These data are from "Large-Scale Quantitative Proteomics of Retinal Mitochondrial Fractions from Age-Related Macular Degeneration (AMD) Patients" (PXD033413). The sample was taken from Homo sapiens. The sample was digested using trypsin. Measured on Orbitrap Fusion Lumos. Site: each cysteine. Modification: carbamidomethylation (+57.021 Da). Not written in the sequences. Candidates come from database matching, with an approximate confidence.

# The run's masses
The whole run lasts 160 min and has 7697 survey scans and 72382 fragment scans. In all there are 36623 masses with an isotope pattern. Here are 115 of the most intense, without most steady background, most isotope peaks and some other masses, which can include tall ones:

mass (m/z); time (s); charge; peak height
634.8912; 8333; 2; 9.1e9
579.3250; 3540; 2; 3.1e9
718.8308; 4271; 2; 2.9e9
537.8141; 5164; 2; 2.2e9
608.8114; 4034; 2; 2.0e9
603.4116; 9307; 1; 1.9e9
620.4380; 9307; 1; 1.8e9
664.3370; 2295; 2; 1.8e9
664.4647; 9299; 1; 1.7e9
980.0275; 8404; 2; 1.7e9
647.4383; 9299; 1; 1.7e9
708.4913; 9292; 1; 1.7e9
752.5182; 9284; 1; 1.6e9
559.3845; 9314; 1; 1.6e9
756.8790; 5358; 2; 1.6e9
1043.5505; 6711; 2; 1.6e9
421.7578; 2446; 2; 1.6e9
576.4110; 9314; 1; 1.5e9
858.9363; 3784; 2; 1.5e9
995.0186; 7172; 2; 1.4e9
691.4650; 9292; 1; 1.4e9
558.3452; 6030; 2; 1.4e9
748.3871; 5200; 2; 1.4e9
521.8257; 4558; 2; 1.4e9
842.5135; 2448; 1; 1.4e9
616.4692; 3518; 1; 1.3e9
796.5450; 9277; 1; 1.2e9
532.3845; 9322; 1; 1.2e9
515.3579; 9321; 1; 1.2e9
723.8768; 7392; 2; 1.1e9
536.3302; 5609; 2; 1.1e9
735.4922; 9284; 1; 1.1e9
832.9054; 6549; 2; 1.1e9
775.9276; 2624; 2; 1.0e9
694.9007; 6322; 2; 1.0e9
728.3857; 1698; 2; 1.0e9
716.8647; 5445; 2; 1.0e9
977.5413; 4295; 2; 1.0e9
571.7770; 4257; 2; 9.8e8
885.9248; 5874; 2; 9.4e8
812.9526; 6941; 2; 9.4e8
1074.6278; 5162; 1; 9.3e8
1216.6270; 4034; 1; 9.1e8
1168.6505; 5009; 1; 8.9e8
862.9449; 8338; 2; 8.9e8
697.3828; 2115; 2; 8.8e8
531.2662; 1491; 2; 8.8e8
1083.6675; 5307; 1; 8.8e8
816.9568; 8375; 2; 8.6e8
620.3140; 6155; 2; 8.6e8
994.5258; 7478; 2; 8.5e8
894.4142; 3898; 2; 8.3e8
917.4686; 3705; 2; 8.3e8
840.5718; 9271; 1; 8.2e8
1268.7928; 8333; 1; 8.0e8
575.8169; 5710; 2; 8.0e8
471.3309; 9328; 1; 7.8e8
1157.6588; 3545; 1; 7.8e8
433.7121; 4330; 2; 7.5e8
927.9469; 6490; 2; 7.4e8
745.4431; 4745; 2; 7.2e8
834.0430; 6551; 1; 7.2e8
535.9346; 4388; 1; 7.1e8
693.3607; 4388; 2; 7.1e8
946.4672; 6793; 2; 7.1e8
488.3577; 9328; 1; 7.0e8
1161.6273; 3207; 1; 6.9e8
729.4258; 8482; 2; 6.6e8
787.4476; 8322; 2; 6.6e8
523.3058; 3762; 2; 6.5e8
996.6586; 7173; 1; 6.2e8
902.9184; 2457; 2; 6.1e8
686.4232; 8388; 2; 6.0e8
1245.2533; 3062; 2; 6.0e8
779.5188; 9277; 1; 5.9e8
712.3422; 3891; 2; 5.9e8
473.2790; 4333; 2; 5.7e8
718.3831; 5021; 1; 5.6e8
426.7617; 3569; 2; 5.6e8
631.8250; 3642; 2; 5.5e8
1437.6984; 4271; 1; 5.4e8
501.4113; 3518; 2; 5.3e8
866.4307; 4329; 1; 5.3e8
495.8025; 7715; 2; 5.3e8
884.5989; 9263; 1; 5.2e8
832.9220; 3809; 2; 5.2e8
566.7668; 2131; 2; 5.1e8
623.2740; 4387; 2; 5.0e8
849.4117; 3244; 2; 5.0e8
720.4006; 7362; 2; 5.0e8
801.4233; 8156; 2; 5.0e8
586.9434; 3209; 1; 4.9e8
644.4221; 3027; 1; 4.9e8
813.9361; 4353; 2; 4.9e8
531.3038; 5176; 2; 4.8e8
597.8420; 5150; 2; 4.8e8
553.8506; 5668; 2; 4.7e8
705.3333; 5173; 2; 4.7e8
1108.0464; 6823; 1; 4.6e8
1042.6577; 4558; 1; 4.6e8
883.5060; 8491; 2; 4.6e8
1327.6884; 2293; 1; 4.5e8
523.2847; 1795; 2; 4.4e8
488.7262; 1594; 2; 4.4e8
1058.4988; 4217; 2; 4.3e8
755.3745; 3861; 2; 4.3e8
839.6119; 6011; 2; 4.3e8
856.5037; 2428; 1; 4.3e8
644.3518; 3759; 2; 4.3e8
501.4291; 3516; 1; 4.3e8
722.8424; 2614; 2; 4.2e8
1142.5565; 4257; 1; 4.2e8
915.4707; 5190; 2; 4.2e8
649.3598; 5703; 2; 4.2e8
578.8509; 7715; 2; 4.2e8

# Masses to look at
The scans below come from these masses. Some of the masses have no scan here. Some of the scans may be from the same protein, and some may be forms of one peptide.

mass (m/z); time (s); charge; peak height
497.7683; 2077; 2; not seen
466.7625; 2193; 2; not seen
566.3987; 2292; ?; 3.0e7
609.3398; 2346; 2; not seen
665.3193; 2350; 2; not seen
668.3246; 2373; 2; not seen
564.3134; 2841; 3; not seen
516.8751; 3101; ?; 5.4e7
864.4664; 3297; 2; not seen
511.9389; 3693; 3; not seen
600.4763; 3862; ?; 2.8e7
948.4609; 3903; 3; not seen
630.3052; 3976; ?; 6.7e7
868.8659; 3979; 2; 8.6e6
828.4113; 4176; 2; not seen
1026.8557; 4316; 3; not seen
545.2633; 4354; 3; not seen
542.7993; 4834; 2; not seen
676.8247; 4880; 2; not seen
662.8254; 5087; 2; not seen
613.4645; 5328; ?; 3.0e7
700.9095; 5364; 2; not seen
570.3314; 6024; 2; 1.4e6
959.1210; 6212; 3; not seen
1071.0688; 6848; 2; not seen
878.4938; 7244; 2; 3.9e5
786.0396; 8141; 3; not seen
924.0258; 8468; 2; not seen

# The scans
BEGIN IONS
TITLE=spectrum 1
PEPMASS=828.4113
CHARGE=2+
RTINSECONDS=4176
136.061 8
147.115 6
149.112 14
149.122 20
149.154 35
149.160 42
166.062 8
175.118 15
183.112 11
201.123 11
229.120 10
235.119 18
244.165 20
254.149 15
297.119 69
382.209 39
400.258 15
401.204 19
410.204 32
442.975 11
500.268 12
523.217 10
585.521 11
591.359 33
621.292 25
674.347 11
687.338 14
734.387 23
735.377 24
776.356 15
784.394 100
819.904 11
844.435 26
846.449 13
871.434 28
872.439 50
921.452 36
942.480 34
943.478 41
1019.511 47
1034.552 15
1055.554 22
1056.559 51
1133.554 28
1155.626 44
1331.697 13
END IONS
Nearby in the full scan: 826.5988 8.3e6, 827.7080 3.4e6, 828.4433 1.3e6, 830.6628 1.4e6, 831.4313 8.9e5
ID: LDMYVLHPPSAGAER, probability 99%
Protein: Microtubule-associated protein 1S (MAP1S, Q66K74)
Ion assignments:
- 175.118: y1
- 201.123: a2
- 229.120: b2
- 410.204: int(PPSAG)
- 523.217: b4
- 687.338: y7
- 735.377: b6
- 784.394: y8
- 819.904: precursor-NH3²⁺
- 844.435: a7
- 872.439: b7
- 921.452: y9
- 1034.552: y10
Likely interfering peptide: VTAEVVLAHLGGGSTSR (2+), giving b4 401.204, b5 500.268, y7 621.292, y9 871.434, y10 942.480, y11 1055.554

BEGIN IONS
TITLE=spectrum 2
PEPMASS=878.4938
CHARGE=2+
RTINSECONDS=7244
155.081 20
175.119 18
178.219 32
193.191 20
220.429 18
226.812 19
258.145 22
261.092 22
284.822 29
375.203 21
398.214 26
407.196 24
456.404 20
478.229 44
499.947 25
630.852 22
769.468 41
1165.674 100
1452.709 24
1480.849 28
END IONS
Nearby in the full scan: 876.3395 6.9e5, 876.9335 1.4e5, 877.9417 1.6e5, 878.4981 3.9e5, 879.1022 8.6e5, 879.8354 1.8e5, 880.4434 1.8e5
ID: RPVVLFGPIADIAMEK, probability 90%
Protein: Tight junction protein 2 (TJP2, Q9UDY2)
Ion assignments:
- 155.081: int(GP)
- 258.145: y2-H2O
- 261.092: int(ME)
- 407.196: y3
- 478.229: y4
- 769.468: b7
- 1165.674: b11
- 1480.849: b14

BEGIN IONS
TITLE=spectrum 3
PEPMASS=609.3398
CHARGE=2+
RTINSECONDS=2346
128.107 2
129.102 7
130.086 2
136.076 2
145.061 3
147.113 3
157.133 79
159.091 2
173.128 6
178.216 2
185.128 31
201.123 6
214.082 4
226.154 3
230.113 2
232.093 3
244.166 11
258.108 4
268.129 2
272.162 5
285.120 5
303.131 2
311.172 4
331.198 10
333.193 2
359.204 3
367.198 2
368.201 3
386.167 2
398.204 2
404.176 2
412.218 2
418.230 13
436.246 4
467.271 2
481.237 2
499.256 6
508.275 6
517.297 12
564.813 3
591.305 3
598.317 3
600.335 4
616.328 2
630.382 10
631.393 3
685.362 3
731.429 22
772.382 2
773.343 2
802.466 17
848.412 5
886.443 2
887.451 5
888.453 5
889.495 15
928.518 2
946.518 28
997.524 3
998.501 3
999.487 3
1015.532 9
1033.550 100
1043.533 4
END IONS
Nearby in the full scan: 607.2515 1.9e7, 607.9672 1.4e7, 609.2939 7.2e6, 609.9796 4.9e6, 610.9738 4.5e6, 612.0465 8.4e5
ID: ALSGSATLVSSPK, probability 99%
Protein: Transmembrane and coiled-coil domains protein 2 (TMCC2, O75069)
Ion assignments:
- 129.102: y1-H2O
- 130.086: y1-NH3
- 145.061: int(SG)
- 147.113: y1
- 157.133: a2
- 173.128: int(LS-CO)
- 185.128: b2
- 201.123: int(LS)
- 214.082: int(SGS-H2O)
- 226.154: y2-H2O
- 232.093: int(SGS)
- 244.166: y2
- 272.162: b3
- 303.131: int(SGSA)
- 311.172: b4-H2O
- 331.198: y3
- 398.204: b5-H2O
- 418.230: y4
- 436.246: y9-H2O²⁺
- 508.275: y11-H2O²⁺
- 517.297: y5
- 564.813: y12-H2O²⁺
- 600.335: precursor-H2O²⁺
- 630.382: y6
- 731.429: y7
- 802.466: y8
- 889.495: y9
- 928.518: y10-H2O
- 946.518: y10
- 1015.532: y11-H2O
- 1033.550: y11

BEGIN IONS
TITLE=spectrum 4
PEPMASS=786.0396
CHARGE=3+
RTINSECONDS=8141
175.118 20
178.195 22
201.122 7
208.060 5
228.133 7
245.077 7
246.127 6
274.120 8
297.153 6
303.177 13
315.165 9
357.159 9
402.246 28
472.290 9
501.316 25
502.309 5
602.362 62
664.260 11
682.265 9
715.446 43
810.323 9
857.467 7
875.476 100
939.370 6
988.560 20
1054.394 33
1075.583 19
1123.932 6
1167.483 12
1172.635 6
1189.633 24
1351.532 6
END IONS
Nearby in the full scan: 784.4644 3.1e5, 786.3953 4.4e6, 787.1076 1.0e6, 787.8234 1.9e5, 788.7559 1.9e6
ID: MGFCSVQEDINSLCLTVVQR, probability 99%
Protein: Hydroxymethylglutaryl-CoA synthase, mitochondrial (HMGCS2, P54868)
Ion assignments:
- 175.118: y1
- 201.122: int(SL)
- 228.133: int(VQ)
- 245.077: int(ED)
- 246.127: int(LC-CO)
- 274.120: int(LC)
- 297.153: int(SVQ-H2O)
- 303.177: y2
- 315.165: int(SVQ)
- 402.246: y3
- 501.316: y4
- 602.362: y5
- 664.260: b6-H2O
- 682.265: b6
- 715.446: y6
- 810.323: b7
- 857.467: y7-H2O
- 875.476: y7
- 939.370: b8
- 988.560: y8
- 1054.394: b9
- 1075.583: y9
- 1167.483: b10
- 1189.633: y10
- 1351.532: b12-NH3

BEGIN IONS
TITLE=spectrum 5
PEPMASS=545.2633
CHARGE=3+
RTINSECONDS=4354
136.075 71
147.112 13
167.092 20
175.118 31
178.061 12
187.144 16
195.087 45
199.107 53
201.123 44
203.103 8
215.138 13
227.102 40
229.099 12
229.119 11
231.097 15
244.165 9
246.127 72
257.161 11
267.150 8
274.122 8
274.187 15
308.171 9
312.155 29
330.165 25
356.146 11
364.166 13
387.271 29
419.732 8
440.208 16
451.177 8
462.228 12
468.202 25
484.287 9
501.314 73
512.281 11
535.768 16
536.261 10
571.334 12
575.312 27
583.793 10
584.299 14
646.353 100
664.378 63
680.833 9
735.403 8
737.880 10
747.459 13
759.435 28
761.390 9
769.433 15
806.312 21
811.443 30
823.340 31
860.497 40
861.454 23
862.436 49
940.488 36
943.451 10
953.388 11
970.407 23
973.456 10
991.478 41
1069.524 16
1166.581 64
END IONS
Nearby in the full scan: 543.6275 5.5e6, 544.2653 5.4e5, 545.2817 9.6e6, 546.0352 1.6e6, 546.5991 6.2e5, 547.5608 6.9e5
ID: CLGHPEEFYNLVR, probability 99%
Protein: Squalene synthase (FDFT1, P37268)
Ion assignments:
- 136.075: immonium Y
- 167.092: int(GH-CO)
- 175.118: y1
- 195.087: int(GH)
- 199.107: int(PE-CO)
- 227.102: int(PE)
- 246.127: a2
- 257.161: y2-NH3
- 274.122: b2
- 274.187: y2
- 308.171: int(LGH)
- 356.146: int(PEE)
- 387.271: y3
- 440.208: a4
- 468.202: b4
- 484.287: y4-NH3
- 501.314: y4
- 583.793: y9²⁺
- 664.378: y5
- 680.833: y11²⁺
- 811.443: y6
- 823.340: b7
- 940.488: y7
- 970.407: b8
- 1069.524: y8
- 1166.581: y9
Likely interfering peptide: DLTIAIESAR (2+), giving b2 229.119, b3 330.165, y4 462.228, y5 575.312, y6 646.353, y7 759.435

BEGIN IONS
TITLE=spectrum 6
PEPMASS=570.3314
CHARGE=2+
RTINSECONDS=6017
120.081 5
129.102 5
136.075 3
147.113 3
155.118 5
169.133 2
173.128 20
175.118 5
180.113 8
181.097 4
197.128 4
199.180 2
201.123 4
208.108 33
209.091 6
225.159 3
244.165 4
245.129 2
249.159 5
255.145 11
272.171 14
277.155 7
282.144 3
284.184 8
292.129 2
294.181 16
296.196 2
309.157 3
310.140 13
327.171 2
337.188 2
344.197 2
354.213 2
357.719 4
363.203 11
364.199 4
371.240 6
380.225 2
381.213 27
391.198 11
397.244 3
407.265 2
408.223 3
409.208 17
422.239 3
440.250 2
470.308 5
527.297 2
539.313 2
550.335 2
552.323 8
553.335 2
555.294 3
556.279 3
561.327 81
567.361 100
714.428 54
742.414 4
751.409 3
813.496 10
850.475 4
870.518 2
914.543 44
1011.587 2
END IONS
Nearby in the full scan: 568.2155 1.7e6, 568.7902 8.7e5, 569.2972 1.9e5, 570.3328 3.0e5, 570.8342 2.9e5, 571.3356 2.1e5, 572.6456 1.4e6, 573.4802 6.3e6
ID: QPTVFPVVPR, probability 99%
Protein: Long-chain-fatty-acid--CoA ligase 1 (ACSL1, P33121)
Ion assignments:
- 120.081: immonium F
- 169.133: int(PV-CO)
- 173.128: int(TV-CO)
- 175.118: y1
- 197.128: int(PV)
- 201.123: int(TV)
- 208.108: b2-H2O
- 209.091: b2-NH3
- 245.129: int(FP)
- 255.145: y2-NH3
- 272.171: y2
- 284.184: y5²⁺
- 296.196: int(PVV)
- 309.157: b3-H2O
- 310.140: b3-NH3
- 344.197: int(VFP)
- 354.213: y3-NH3
- 357.719: y6²⁺
- 371.240: y3
- 408.223: b4-H2O
- 409.208: b4-NH3
- 470.308: y4
- 550.335: y5-NH3
- 555.294: b5-H2O
- 556.279: b5-NH3
- 561.327: precursor-H2O²⁺
- 567.361: y5
- 714.428: y6
- 751.409: b7-H2O
- 813.496: y7
- 850.475: b8-H2O
- 914.543: y8

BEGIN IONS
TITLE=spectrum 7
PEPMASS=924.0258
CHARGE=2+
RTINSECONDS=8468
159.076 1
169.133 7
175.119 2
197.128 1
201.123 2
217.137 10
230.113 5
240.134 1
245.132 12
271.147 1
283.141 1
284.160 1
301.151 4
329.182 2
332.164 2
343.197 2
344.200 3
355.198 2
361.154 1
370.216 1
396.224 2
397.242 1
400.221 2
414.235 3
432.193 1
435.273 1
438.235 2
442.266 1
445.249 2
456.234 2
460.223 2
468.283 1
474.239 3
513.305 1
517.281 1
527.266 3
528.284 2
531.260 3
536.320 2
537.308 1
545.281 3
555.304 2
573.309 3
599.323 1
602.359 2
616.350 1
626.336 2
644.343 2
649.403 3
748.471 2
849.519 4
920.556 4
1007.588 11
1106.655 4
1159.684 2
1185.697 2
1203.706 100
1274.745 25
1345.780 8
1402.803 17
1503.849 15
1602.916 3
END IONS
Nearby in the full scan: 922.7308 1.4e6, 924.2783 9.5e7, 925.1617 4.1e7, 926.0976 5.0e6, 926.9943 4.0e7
ID: LMVTGAAPVSATVLTFLR, probability 99%
Protein: Long-chain-fatty-acid--CoA ligase 1 (ACSL1, P33121)
Ion assignments:
- 159.076: int(TG)
- 169.133: int(PV-CO)
- 175.119: y1
- 197.128: int(PV)
- 201.123: int(VT)
- 217.137: a2
- 230.113: int(TGA)
- 240.134: int(AAP)
- 245.132: b2
- 284.160: int(PVS)
- 301.151: int(TGAA)
- 329.182: int(VTGA)
- 332.164: int(MVT)
- 344.200: b3
- 355.198: int(APVS)
- 435.273: y3
- 445.249: b4
- 536.320: y4
- 573.309: b6
- 602.359: y11²⁺
- 616.350: a7
- 626.336: b7-H2O
- 644.343: b7
- 649.403: y5
- 748.471: y6
- 849.519: y7
- 920.556: y8
- 1007.588: y9
- 1106.655: y10
- 1185.697: y11-H2O
- 1203.706: y11
- 1274.745: y12
- 1345.780: y13
- 1402.803: y14
- 1503.849: y15
- 1602.916: y16

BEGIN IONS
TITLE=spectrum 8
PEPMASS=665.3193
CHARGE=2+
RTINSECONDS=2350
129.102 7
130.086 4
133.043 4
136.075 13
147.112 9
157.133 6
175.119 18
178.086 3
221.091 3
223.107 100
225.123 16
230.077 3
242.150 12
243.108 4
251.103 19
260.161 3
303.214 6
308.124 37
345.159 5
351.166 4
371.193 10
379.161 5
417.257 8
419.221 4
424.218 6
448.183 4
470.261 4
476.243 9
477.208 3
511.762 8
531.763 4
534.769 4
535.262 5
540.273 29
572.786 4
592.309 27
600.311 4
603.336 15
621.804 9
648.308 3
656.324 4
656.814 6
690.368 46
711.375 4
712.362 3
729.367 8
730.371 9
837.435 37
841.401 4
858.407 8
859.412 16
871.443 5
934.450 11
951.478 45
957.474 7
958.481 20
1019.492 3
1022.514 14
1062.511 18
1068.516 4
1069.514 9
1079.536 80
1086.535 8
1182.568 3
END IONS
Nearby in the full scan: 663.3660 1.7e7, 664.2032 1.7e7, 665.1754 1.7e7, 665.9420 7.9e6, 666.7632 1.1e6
ID: SYGANFSWNKR, probability 99%
Protein: NADH dehydrogenase [ubiquinone] iron-sulfur protein 4, mitochondrial (NDUFS4, O43181)
Ion assignments:
- 136.075: immonium Y
- 175.119: y1
- 221.091: int(YG)
- 223.107: a2
- 243.108: int(GAN)
- 251.103: b2
- 303.214: y2
- 308.124: b3
- 351.166: a4
- 379.161: b4
- 417.257: y3
- 419.221: y6²⁺
- 476.243: y7²⁺
- 511.762: y8²⁺
- 531.763: y9-NH3²⁺
- 540.273: y9²⁺
- 603.336: y4
- 621.804: y10²⁺
- 690.368: y5
- 837.435: y6
- 934.450: y7-NH3
- 951.478: y7
- 1022.514: y8
- 1062.511: y9-NH3
- 1079.536: y9

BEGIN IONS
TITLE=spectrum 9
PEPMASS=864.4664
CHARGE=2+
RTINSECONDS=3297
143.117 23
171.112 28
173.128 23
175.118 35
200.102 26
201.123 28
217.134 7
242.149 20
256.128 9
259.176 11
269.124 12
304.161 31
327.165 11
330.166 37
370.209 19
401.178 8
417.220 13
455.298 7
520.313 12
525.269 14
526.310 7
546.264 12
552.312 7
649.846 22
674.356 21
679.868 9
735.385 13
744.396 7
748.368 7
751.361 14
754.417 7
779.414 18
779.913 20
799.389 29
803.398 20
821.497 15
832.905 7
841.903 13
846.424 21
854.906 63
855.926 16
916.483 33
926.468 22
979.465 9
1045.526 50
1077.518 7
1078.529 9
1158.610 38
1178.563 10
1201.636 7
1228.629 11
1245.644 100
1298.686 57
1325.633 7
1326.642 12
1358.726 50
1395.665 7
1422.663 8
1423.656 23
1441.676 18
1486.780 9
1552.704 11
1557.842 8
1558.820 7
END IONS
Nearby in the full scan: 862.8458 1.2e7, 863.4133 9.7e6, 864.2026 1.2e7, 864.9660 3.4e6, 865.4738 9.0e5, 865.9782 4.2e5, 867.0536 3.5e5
ID: AVAQLSLELEKEQNR, probability 99%
Protein: Coiled-coil domain-containing protein 127 (CCDC127, Q96BQ5)
Ion assignments:
- 143.117: a2
- 171.112: b2
- 173.128: int(LS-CO)
- 175.118: y1
- 200.102: int(AQ)
- 201.123: int(LS)
- 242.149: b3
- 330.166: int(SLE)
- 370.209: b4
- 417.220: y3
- 546.264: y4
- 552.312: b6-H2O
- 674.356: y5
- 679.868: y11²⁺
- 735.385: y12-NH3²⁺
- 779.414: y13²⁺
- 779.913: y13²⁺ iso1
- 803.398: y6
- 916.483: y7
- 1045.526: y8
- 1158.610: y9
- 1245.644: y10
- 1358.726: y11
- 1486.780: y12

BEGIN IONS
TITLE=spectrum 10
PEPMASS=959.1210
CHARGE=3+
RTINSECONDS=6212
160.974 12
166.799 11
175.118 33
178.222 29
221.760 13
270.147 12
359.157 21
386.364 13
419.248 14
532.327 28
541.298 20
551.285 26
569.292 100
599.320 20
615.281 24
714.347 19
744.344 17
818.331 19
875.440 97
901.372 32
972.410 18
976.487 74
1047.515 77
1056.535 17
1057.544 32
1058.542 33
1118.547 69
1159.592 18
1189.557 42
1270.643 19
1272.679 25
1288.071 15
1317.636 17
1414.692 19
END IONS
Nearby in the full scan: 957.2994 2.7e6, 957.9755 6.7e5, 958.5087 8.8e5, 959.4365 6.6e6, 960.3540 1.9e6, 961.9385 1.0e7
ID: VGDSPIPGAGAYADDTAGAAAATGNGDILMR, probability 90%
Protein: N(4)-(beta-N-acetylglucosaminyl)-L-asparaginase (AGA, P20933)
Ion assignments:
- 175.118: y1
- 359.157: b4
- 419.248: y3
- 532.327: y4
- 541.298: a6
- 551.285: b6-H2O
- 569.292: b6
- 875.440: y8
- 976.487: y9
- 1047.515: y10
- 1118.547: y11
- 1317.636: y14

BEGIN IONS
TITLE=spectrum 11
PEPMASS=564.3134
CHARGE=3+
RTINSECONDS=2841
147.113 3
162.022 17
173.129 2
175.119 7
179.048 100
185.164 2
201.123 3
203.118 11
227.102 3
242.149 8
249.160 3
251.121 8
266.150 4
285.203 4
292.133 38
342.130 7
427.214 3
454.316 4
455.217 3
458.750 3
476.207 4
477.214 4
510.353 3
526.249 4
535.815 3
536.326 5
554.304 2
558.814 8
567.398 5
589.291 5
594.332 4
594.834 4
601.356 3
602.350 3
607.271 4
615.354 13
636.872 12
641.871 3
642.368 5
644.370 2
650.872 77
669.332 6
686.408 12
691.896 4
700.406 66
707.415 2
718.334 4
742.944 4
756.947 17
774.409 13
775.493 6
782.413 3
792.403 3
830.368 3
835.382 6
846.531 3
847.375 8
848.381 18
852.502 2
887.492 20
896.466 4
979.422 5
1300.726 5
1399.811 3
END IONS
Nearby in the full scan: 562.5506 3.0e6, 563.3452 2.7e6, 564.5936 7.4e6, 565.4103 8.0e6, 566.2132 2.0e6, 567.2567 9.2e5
ID: RKPKPPAPEDLAVIC, probability 99%
Protein: Long-chain-fatty-acid--CoA ligase 1 (ACSL1, P33121)
Ion assignments:
- 179.048: y1
- 227.102: int(PE)
- 266.150: int(PPA)
- 285.203: b2
- 292.133: y2
- 342.130: int(PED)
- 455.217: int(PEDL)
- 510.353: b4
- 526.249: int(PEDLA)
- 558.814: b10²⁺
- 607.271: int(PPAPED)
- 615.354: b11²⁺
- 641.871: b12-H2O²⁺
- 650.872: b12²⁺
- 691.896: b13-NH3²⁺
- 700.406: b13²⁺
- 756.947: b14²⁺
- 775.493: b7
- 1300.726: b12
- 1399.811: b13

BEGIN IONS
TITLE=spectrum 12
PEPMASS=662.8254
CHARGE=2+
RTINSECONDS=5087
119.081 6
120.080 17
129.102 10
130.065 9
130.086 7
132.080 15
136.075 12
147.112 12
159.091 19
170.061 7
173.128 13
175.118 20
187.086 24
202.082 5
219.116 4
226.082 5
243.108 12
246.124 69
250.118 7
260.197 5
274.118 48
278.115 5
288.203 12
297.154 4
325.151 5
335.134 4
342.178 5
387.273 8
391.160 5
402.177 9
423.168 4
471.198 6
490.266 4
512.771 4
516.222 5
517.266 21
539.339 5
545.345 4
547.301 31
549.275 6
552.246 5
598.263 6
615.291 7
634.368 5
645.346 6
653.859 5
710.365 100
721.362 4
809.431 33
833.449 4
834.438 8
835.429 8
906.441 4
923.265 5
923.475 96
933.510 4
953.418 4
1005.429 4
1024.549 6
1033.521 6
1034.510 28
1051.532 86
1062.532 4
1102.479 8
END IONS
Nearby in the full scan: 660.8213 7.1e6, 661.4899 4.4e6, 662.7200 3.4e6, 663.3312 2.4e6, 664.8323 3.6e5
ID: SWQNVYCVLR, probability 99%
Protein: Spectrin beta chain, non-erythrocytic 2 (SPTBN2, O15020)
Ion assignments:
- 136.075: immonium Y
- 159.091: immonium W
- 175.118: y1
- 243.108: int(QN)
- 246.124: a2
- 274.118: b2
- 288.203: y2
- 342.178: int(QNV)
- 387.273: y3
- 402.177: b3
- 423.168: int(VYC)
- 516.222: b4
- 547.301: y4
- 598.263: b5-NH3
- 615.291: b5
- 710.365: y5
- 809.431: y6
- 906.441: y7-NH3
- 923.475: y7
- 1034.510: y8-NH3
- 1051.532: y8

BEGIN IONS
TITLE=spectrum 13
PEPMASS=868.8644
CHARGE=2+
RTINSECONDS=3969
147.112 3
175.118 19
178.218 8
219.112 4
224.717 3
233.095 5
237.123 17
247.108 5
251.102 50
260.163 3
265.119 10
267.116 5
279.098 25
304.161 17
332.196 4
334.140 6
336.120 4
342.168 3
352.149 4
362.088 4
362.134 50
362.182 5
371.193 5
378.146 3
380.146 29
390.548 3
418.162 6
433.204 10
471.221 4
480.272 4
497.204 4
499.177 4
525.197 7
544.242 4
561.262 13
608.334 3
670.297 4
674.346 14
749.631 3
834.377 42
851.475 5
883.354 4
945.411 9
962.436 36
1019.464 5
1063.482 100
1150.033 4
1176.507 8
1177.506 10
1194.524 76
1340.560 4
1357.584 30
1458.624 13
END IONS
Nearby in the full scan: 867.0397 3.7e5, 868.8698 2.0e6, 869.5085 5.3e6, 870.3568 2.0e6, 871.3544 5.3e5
ID: DYTYMTQCLQEER, probability 99%
Protein: Transmembrane and coiled-coil domains protein 2 (TMCC2, O75069)
Ion assignments:
- 175.118: y1
- 233.095: int(MT)
- 237.123: int(YT-CO)
- 247.108: int(YT-H2O)
- 251.102: a2
- 265.119: int(YT)
- 279.098: b2
- 304.161: y2
- 352.149: a3
- 362.134: b3-H2O
- 371.193: int(LQE)
- 380.146: b3
- 433.204: y3
- 497.204: int(TYMT)
- 525.197: b4-H2O
- 561.262: y4
- 670.297: y10-H2O²⁺
- 674.346: y5
- 834.377: y6
- 945.411: y7-NH3
- 962.436: y7
- 1063.482: y8
- 1176.507: y9-H2O
- 1177.506: y9-NH3
- 1194.524: y9
- 1340.560: y10-NH3
- 1357.584: y10
- 1458.624: y11

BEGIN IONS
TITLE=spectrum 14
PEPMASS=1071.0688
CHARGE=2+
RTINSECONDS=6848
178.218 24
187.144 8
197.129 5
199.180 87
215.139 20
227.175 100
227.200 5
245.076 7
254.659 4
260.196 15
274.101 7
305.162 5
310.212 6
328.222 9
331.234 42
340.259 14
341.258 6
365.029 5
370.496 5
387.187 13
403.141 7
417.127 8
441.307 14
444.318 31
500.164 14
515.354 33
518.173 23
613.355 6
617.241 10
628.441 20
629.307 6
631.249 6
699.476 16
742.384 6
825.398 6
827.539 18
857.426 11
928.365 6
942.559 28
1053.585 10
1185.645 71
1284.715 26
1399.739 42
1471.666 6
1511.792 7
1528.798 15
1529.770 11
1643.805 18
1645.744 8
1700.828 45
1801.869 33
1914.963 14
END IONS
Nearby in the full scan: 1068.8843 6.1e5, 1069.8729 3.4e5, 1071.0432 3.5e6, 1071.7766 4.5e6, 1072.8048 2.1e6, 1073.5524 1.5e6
ID: IIITGDEDVDQDQALALAIK, probability 99%
Protein: Band 4.1-like protein 1 (EPB41L1, Q9H4G0)
Ion assignments:
- 187.144: int(IT-CO)
- 197.129: int(IT-H2O)
- 199.180: a2
- 215.139: int(IT)
- 227.175: b2
- 245.076: int(DE)
- 260.196: y2
- 274.101: int(TGD)
- 310.212: int(IIT-H2O)
- 328.222: int(IIT)
- 331.234: y3
- 340.259: b3
- 387.187: int(ITGD)
- 417.127: int(GDED)
- 441.307: b4
- 444.318: y4
- 515.354: y5
- 613.355: b6
- 628.441: y6
- 699.476: y7
- 827.539: y8
- 857.426: b8
- 942.559: y9
- 1053.585: y10-NH3
- 1185.645: y11
- 1284.715: y12
- 1399.739: y13
- 1643.805: y15
- 1700.828: y16
- 1801.869: y17
- 1914.963: y18

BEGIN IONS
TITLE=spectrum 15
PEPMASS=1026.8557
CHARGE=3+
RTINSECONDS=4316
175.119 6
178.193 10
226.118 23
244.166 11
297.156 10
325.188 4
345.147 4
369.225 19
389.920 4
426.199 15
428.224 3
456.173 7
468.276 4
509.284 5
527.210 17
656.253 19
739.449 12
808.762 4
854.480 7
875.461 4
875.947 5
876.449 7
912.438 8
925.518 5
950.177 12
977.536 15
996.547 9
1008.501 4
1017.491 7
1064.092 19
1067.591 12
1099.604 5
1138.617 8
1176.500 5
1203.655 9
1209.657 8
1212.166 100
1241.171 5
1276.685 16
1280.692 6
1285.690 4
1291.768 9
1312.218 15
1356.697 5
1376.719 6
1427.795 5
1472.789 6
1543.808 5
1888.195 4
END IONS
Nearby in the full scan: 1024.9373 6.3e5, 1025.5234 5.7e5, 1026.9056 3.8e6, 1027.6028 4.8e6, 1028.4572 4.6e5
ID: DDPQAEPQAPGRPTAPGLAAAAAADKLEPPR, probability 99%
Protein: Protein FAM8A1 (FAM8A1, Q9UBU6)
Ion assignments:
- 175.119: y1
- 226.118: int(PQ)
- 297.156: int(PQA)
- 369.225: y3
- 426.199: int(PQAE)
- 456.173: b4
- 509.284: int(PGRPT)
- 527.210: b5
- 656.253: b6
- 739.449: y6
- 854.480: y7
- 925.518: y8
- 950.177: y29³⁺
- 996.547: y9
- 1064.092: y22²⁺
- 1067.591: y10
- 1099.604: y23²⁺
- 1138.617: y11
- 1203.655: y25-NH3²⁺
- 1209.657: y12
- 1212.166: y25²⁺
- 1276.685: y26²⁺
- 1280.692: y13
- 1312.218: y27²⁺

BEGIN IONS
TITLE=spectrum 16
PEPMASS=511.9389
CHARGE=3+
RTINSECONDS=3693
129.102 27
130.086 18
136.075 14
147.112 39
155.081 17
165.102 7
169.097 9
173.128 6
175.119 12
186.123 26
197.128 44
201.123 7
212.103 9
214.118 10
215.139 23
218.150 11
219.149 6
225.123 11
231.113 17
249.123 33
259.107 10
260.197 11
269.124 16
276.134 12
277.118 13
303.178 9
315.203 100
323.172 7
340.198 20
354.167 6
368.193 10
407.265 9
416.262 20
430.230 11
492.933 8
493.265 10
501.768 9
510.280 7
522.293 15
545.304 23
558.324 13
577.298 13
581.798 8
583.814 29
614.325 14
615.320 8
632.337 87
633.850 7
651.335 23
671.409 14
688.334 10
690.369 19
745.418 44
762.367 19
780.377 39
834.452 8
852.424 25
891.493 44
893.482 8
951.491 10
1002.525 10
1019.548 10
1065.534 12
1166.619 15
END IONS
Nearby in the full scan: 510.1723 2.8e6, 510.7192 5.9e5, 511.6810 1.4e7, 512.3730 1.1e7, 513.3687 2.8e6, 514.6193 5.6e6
ID: GPNVFQGYLKDPAK, probability 99%
Protein: Long-chain-fatty-acid--CoA ligase 1 (ACSL1, P33121)
Ion assignments:
- 129.102: y1-H2O
- 130.086: y1-NH3
- 136.075: immonium Y
- 147.112: y1
- 155.081: b2
- 201.123: y2-NH3
- 218.150: y2
- 269.124: b3
- 315.203: y3
- 340.198: a4
- 368.193: b4
- 430.230: y4
- 492.933: y13³⁺
- 493.265: y13³⁺ iso1
- 501.768: y9-NH3²⁺
- 510.280: y9²⁺
- 558.324: y5
- 583.814: y10²⁺
- 671.409: y6
- 690.369: y12²⁺
- 891.493: y8
- 1002.525: y9-NH3
- 1019.548: y9
- 1166.619: y10
Likely interfering peptide: ELEEDFIK (2+), giving y2 260.197, y3 407.265, y4 522.293, y5 651.335, y6 780.377

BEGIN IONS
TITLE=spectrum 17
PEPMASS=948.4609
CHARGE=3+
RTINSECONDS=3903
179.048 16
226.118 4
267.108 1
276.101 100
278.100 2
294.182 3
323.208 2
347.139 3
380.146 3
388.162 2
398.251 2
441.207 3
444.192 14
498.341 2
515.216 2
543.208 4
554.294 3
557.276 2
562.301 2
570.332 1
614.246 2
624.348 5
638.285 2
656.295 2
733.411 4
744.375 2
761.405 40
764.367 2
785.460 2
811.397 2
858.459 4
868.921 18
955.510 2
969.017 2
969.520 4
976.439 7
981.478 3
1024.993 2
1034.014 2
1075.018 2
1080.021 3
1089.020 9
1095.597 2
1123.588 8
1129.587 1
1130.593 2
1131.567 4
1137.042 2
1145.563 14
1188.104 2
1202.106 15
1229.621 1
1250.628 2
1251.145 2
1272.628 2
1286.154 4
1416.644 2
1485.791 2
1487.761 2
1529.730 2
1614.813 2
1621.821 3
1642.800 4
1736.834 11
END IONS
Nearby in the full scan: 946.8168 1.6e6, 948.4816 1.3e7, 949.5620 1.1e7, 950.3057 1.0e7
ID: none found

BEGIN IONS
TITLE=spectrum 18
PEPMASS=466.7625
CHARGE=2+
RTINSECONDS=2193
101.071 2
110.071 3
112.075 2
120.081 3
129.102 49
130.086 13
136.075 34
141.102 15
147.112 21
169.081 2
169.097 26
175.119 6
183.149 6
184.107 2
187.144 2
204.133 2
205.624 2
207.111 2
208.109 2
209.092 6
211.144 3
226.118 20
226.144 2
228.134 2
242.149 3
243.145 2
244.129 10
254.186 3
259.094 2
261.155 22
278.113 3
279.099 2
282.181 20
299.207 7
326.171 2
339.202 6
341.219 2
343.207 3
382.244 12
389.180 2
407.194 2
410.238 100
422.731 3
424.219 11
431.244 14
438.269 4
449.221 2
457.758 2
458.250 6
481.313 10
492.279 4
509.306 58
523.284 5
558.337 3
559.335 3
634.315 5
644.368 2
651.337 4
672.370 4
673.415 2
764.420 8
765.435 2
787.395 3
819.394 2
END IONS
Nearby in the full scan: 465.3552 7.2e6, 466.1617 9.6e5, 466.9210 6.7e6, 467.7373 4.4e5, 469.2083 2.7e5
ID: QPIAVGGYK, probability 95%
Protein: [Pyruvate dehydrogenase [acetyl-transferring]]-phosphatase 1, mitochondrial (PDP1, Q9P0J1)
Ion assignments:
- 101.071: a1
- 129.102: y1-H2O
- 130.086: y1-NH3
- 136.075: immonium Y
- 147.112: y1
- 183.149: int(PI-CO)
- 208.109: b2-H2O
- 209.092: b2-NH3
- 211.144: int(PI)
- 226.118: b2
- 228.134: int(AVG)
- 278.113: int(GGY)
- 282.181: int(PIA)
- 339.202: b3
- 341.219: int(IAVG)
- 382.244: a4
- 407.194: y4-NH3
- 410.238: b4
- 424.219: y4
- 438.269: int(PIAVG)
- 457.758: precursor-H2O²⁺
- 458.250: precursor-NH3²⁺
- 481.313: a5
- 492.279: b5-NH3
- 509.306: b5
- 523.284: y5

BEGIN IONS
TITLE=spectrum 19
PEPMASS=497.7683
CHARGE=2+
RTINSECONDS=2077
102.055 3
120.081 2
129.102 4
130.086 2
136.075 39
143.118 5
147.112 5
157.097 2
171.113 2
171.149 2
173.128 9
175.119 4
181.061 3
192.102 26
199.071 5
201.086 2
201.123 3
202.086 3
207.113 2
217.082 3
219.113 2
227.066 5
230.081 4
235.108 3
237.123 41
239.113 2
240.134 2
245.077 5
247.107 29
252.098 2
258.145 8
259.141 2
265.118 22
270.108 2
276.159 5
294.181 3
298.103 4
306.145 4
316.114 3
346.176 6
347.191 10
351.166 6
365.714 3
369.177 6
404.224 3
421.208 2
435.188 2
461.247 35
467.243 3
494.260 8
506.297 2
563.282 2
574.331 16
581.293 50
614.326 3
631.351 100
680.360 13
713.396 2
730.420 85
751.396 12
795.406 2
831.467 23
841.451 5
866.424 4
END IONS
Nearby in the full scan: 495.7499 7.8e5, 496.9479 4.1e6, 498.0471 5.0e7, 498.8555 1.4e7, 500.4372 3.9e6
ID: YTVGLGQTR, probability 99%
Protein: Hydroxymethylglutaryl-CoA synthase, mitochondrial (HMGCS2, P54868)
Ion assignments:
- 129.102: int(VG-CO)
- 136.075: immonium Y
- 143.118: int(GL-CO)
- 157.097: int(VG)
- 171.113: int(GL)
- 173.128: int(TV-CO)
- 175.119: y1
- 201.123: int(TV)
- 237.123: a2
- 240.134: int(TVG-H2O)
- 247.107: b2-H2O
- 258.145: int(TVG)
- 259.141: y2-NH3
- 265.118: b2
- 346.176: b3-H2O
- 365.714: y7²⁺
- 404.224: y3
- 421.208: b4
- 461.247: y4
- 574.331: y5
- 614.326: y6-NH3
- 631.351: y6
- 713.396: y7-NH3
- 730.420: y7
- 831.467: y8
Likely interfering peptide: EDAVSFAEK (2+), giving y1 147.112, b2 245.077, b3 316.114, y3 347.191, y4 494.260, y5 581.293, y6 680.360, y7 751.396, y8 866.424

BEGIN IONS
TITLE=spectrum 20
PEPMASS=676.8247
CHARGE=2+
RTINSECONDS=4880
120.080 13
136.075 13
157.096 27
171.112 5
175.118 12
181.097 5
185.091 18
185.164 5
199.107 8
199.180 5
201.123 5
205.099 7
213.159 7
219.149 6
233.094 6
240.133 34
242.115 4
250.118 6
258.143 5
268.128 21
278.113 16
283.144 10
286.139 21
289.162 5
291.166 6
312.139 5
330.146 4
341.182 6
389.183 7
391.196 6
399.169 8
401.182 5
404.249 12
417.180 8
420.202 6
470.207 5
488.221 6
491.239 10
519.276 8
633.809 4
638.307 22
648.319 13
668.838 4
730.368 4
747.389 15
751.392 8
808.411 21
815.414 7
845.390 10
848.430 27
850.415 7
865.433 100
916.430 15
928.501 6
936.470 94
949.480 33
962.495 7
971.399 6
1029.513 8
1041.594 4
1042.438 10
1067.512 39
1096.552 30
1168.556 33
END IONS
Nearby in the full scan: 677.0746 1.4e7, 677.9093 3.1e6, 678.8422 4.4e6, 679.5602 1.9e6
ID: SPTMAGGLFAMNR, probability 99%
Protein: Polypeptide N-acetylgalactosaminyltransferase 11 (GALNT11, Q8NCW6)
Ion assignments:
- 120.080: immonium F
- 157.096: a2
- 171.112: int(GL)
- 175.118: y1
- 181.097: int(PT-H2O)
- 185.091: b2
- 199.107: int(PT)
- 205.099: int(TM-CO)
- 233.094: int(TM)
- 258.143: a3
- 268.128: b3-H2O
- 286.139: b3
- 289.162: y2
- 312.139: int(PTM-H2O)
- 330.146: int(PTM)
- 389.183: a4
- 399.169: b4-H2O
- 401.182: int(PTMA)
- 417.180: b4
- 420.202: y3
- 470.207: b5-H2O
- 488.221: b5
- 491.239: y4
- 638.307: y5
- 751.392: y6
- 808.411: y7
- 865.433: y8
- 936.470: y9
- 1067.512: y10
- 1168.556: y11

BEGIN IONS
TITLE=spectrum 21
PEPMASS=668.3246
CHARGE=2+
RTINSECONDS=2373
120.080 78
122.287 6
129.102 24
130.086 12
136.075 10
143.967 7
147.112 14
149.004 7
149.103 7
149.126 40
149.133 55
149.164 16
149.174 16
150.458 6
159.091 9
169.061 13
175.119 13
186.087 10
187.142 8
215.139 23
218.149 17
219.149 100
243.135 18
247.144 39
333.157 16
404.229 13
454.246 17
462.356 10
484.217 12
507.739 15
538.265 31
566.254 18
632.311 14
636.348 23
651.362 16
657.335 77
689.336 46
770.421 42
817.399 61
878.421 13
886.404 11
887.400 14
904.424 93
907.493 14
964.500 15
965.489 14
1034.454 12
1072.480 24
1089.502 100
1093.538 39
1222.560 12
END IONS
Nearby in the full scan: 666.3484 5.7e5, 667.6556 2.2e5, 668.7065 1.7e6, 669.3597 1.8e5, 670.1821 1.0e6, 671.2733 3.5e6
ID: no peptide assigned

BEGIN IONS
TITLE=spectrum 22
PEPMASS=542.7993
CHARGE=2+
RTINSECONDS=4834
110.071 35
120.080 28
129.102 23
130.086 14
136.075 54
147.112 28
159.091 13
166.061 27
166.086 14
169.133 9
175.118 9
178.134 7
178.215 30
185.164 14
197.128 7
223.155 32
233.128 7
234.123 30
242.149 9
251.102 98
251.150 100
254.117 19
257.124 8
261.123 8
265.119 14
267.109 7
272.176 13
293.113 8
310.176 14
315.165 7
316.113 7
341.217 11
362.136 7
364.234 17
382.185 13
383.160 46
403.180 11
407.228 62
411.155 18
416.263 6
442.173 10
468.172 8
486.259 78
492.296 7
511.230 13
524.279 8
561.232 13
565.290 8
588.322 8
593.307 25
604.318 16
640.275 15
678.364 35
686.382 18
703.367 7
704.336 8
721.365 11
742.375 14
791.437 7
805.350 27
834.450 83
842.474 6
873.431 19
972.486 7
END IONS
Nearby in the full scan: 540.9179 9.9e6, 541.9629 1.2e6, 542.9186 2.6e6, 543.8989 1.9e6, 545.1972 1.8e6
ID: LHLQWPYK, probability 99%
Protein: Integrin alpha-V (ITGAV, P06756)
Ion assignments:
- 110.071: immonium H
- 129.102: y1-H2O
- 130.086: y1-NH3
- 136.075: immonium Y
- 147.112: y1
- 159.091: immonium W
- 223.155: a2
- 233.128: int(PY-CO)
- 242.149: int(LQ)
- 251.150: b2
- 261.123: int(PY)
- 310.176: y2
- 364.234: b3
- 407.228: y3
- 486.259: y7²⁺
- 492.296: b4
- 565.290: int(HLQW)
- 593.307: y4
- 704.336: y5-NH3
- 721.365: y5
- 834.450: y6

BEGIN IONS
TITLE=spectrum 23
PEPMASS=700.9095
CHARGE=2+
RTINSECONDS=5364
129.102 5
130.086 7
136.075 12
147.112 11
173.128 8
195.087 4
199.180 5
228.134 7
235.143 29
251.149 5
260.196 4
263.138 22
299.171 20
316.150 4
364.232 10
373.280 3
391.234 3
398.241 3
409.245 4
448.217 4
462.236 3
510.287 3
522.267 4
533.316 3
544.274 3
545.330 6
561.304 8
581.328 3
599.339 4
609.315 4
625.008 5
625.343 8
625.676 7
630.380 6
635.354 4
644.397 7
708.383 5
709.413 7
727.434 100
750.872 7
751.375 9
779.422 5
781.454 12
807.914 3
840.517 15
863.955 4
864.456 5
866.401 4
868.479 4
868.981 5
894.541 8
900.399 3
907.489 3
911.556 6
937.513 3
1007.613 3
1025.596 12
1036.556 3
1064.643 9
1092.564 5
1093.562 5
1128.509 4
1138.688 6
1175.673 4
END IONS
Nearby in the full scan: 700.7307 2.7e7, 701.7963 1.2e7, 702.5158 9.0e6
ID: YVINAIPPTLTAK, probability 99%
Protein: Amine oxidase [flavin-containing] A (MAOA, P21397)
Ion assignments:
- 129.102: y1-H2O
- 130.086: y1-NH3
- 136.075: immonium Y
- 147.112: y1
- 228.134: int(IN)
- 235.143: a2
- 263.138: b2
- 299.171: int(INA)
- 398.241: int(VINA)
- 409.245: int(IPPT)
- 510.287: int(PPTLT)
- 544.274: b5-NH3
- 561.304: b5
- 581.328: int(PPTLTA)
- 630.380: y6
- 727.434: y7
- 840.517: y8
- 911.556: y9
- 1025.596: y10
- 1138.688: y11

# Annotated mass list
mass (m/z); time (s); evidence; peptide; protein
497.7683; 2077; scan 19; YTVGLGQTR; HMGCS2
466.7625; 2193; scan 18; QPIAVGGYK; PDP1
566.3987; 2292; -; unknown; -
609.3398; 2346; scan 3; ALSGSATLVSSPK; TMCC2
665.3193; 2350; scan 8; SYGANFSWNKR; NDUFS4
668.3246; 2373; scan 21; unknown; -
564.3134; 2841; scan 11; RKPKPPAPEDLAVIC; ACSL1
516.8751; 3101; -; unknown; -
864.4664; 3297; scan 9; AVAQLSLELEKEQNR; CCDC127
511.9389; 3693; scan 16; GPNVFQGYLKDPAK; ACSL1
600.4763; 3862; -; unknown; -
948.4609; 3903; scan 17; unknown; -
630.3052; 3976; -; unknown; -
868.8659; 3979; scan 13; DYTYMTQCLQEER; TMCC2
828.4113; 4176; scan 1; LDMYVLHPPSAGAER; MAP1S
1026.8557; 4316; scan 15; DDPQAEPQAPGRPTAPGLAAAAAADKLEPPR; FAM8A1
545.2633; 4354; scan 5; CLGHPEEFYNLVR; FDFT1
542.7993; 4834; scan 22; LHLQWPYK; ITGAV
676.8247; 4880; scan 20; SPTMAGGLFAMNR; GALNT11
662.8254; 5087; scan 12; SWQNVYCVLR; SPTBN2
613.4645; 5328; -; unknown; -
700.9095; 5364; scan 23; YVINAIPPTLTAK; MAOA
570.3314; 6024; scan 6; QPTVFPVVPR; ACSL1
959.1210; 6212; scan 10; VGDSPIPGAGAYADDTAGAAAATGNGDILMR; AGA
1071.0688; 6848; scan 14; IIITGDEDVDQDQALALAIK; EPB41L1
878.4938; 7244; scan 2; RPVVLFGPIADIAMEK; TJP2
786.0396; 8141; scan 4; MGFCSVQEDINSLCLTVVQR; HMGCS2
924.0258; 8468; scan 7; LMVTGAAPVSATVLTFLR; ACSL1

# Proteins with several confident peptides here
- Scans 3 and 13: 2 peptides of Transmembrane and coiled-coil domains protein 2 (TMCC2, O75069). These scans cover residues 460-472 and 547-559 of its 709 residues.
- Scans 4 and 19: 2 peptides of Hydroxymethylglutaryl-CoA synthase, mitochondrial (HMGCS2, P54868). These scans cover residues 84-112 of its 508 residues.
- Scans 6, 7, 11 and 16: 4 peptides of Long-chain-fatty-acid--CoA ligase 1 (ACSL1, P33121). These scans cover residues 260-274, 359-368, 430-447 and 512-525 of its 698 residues.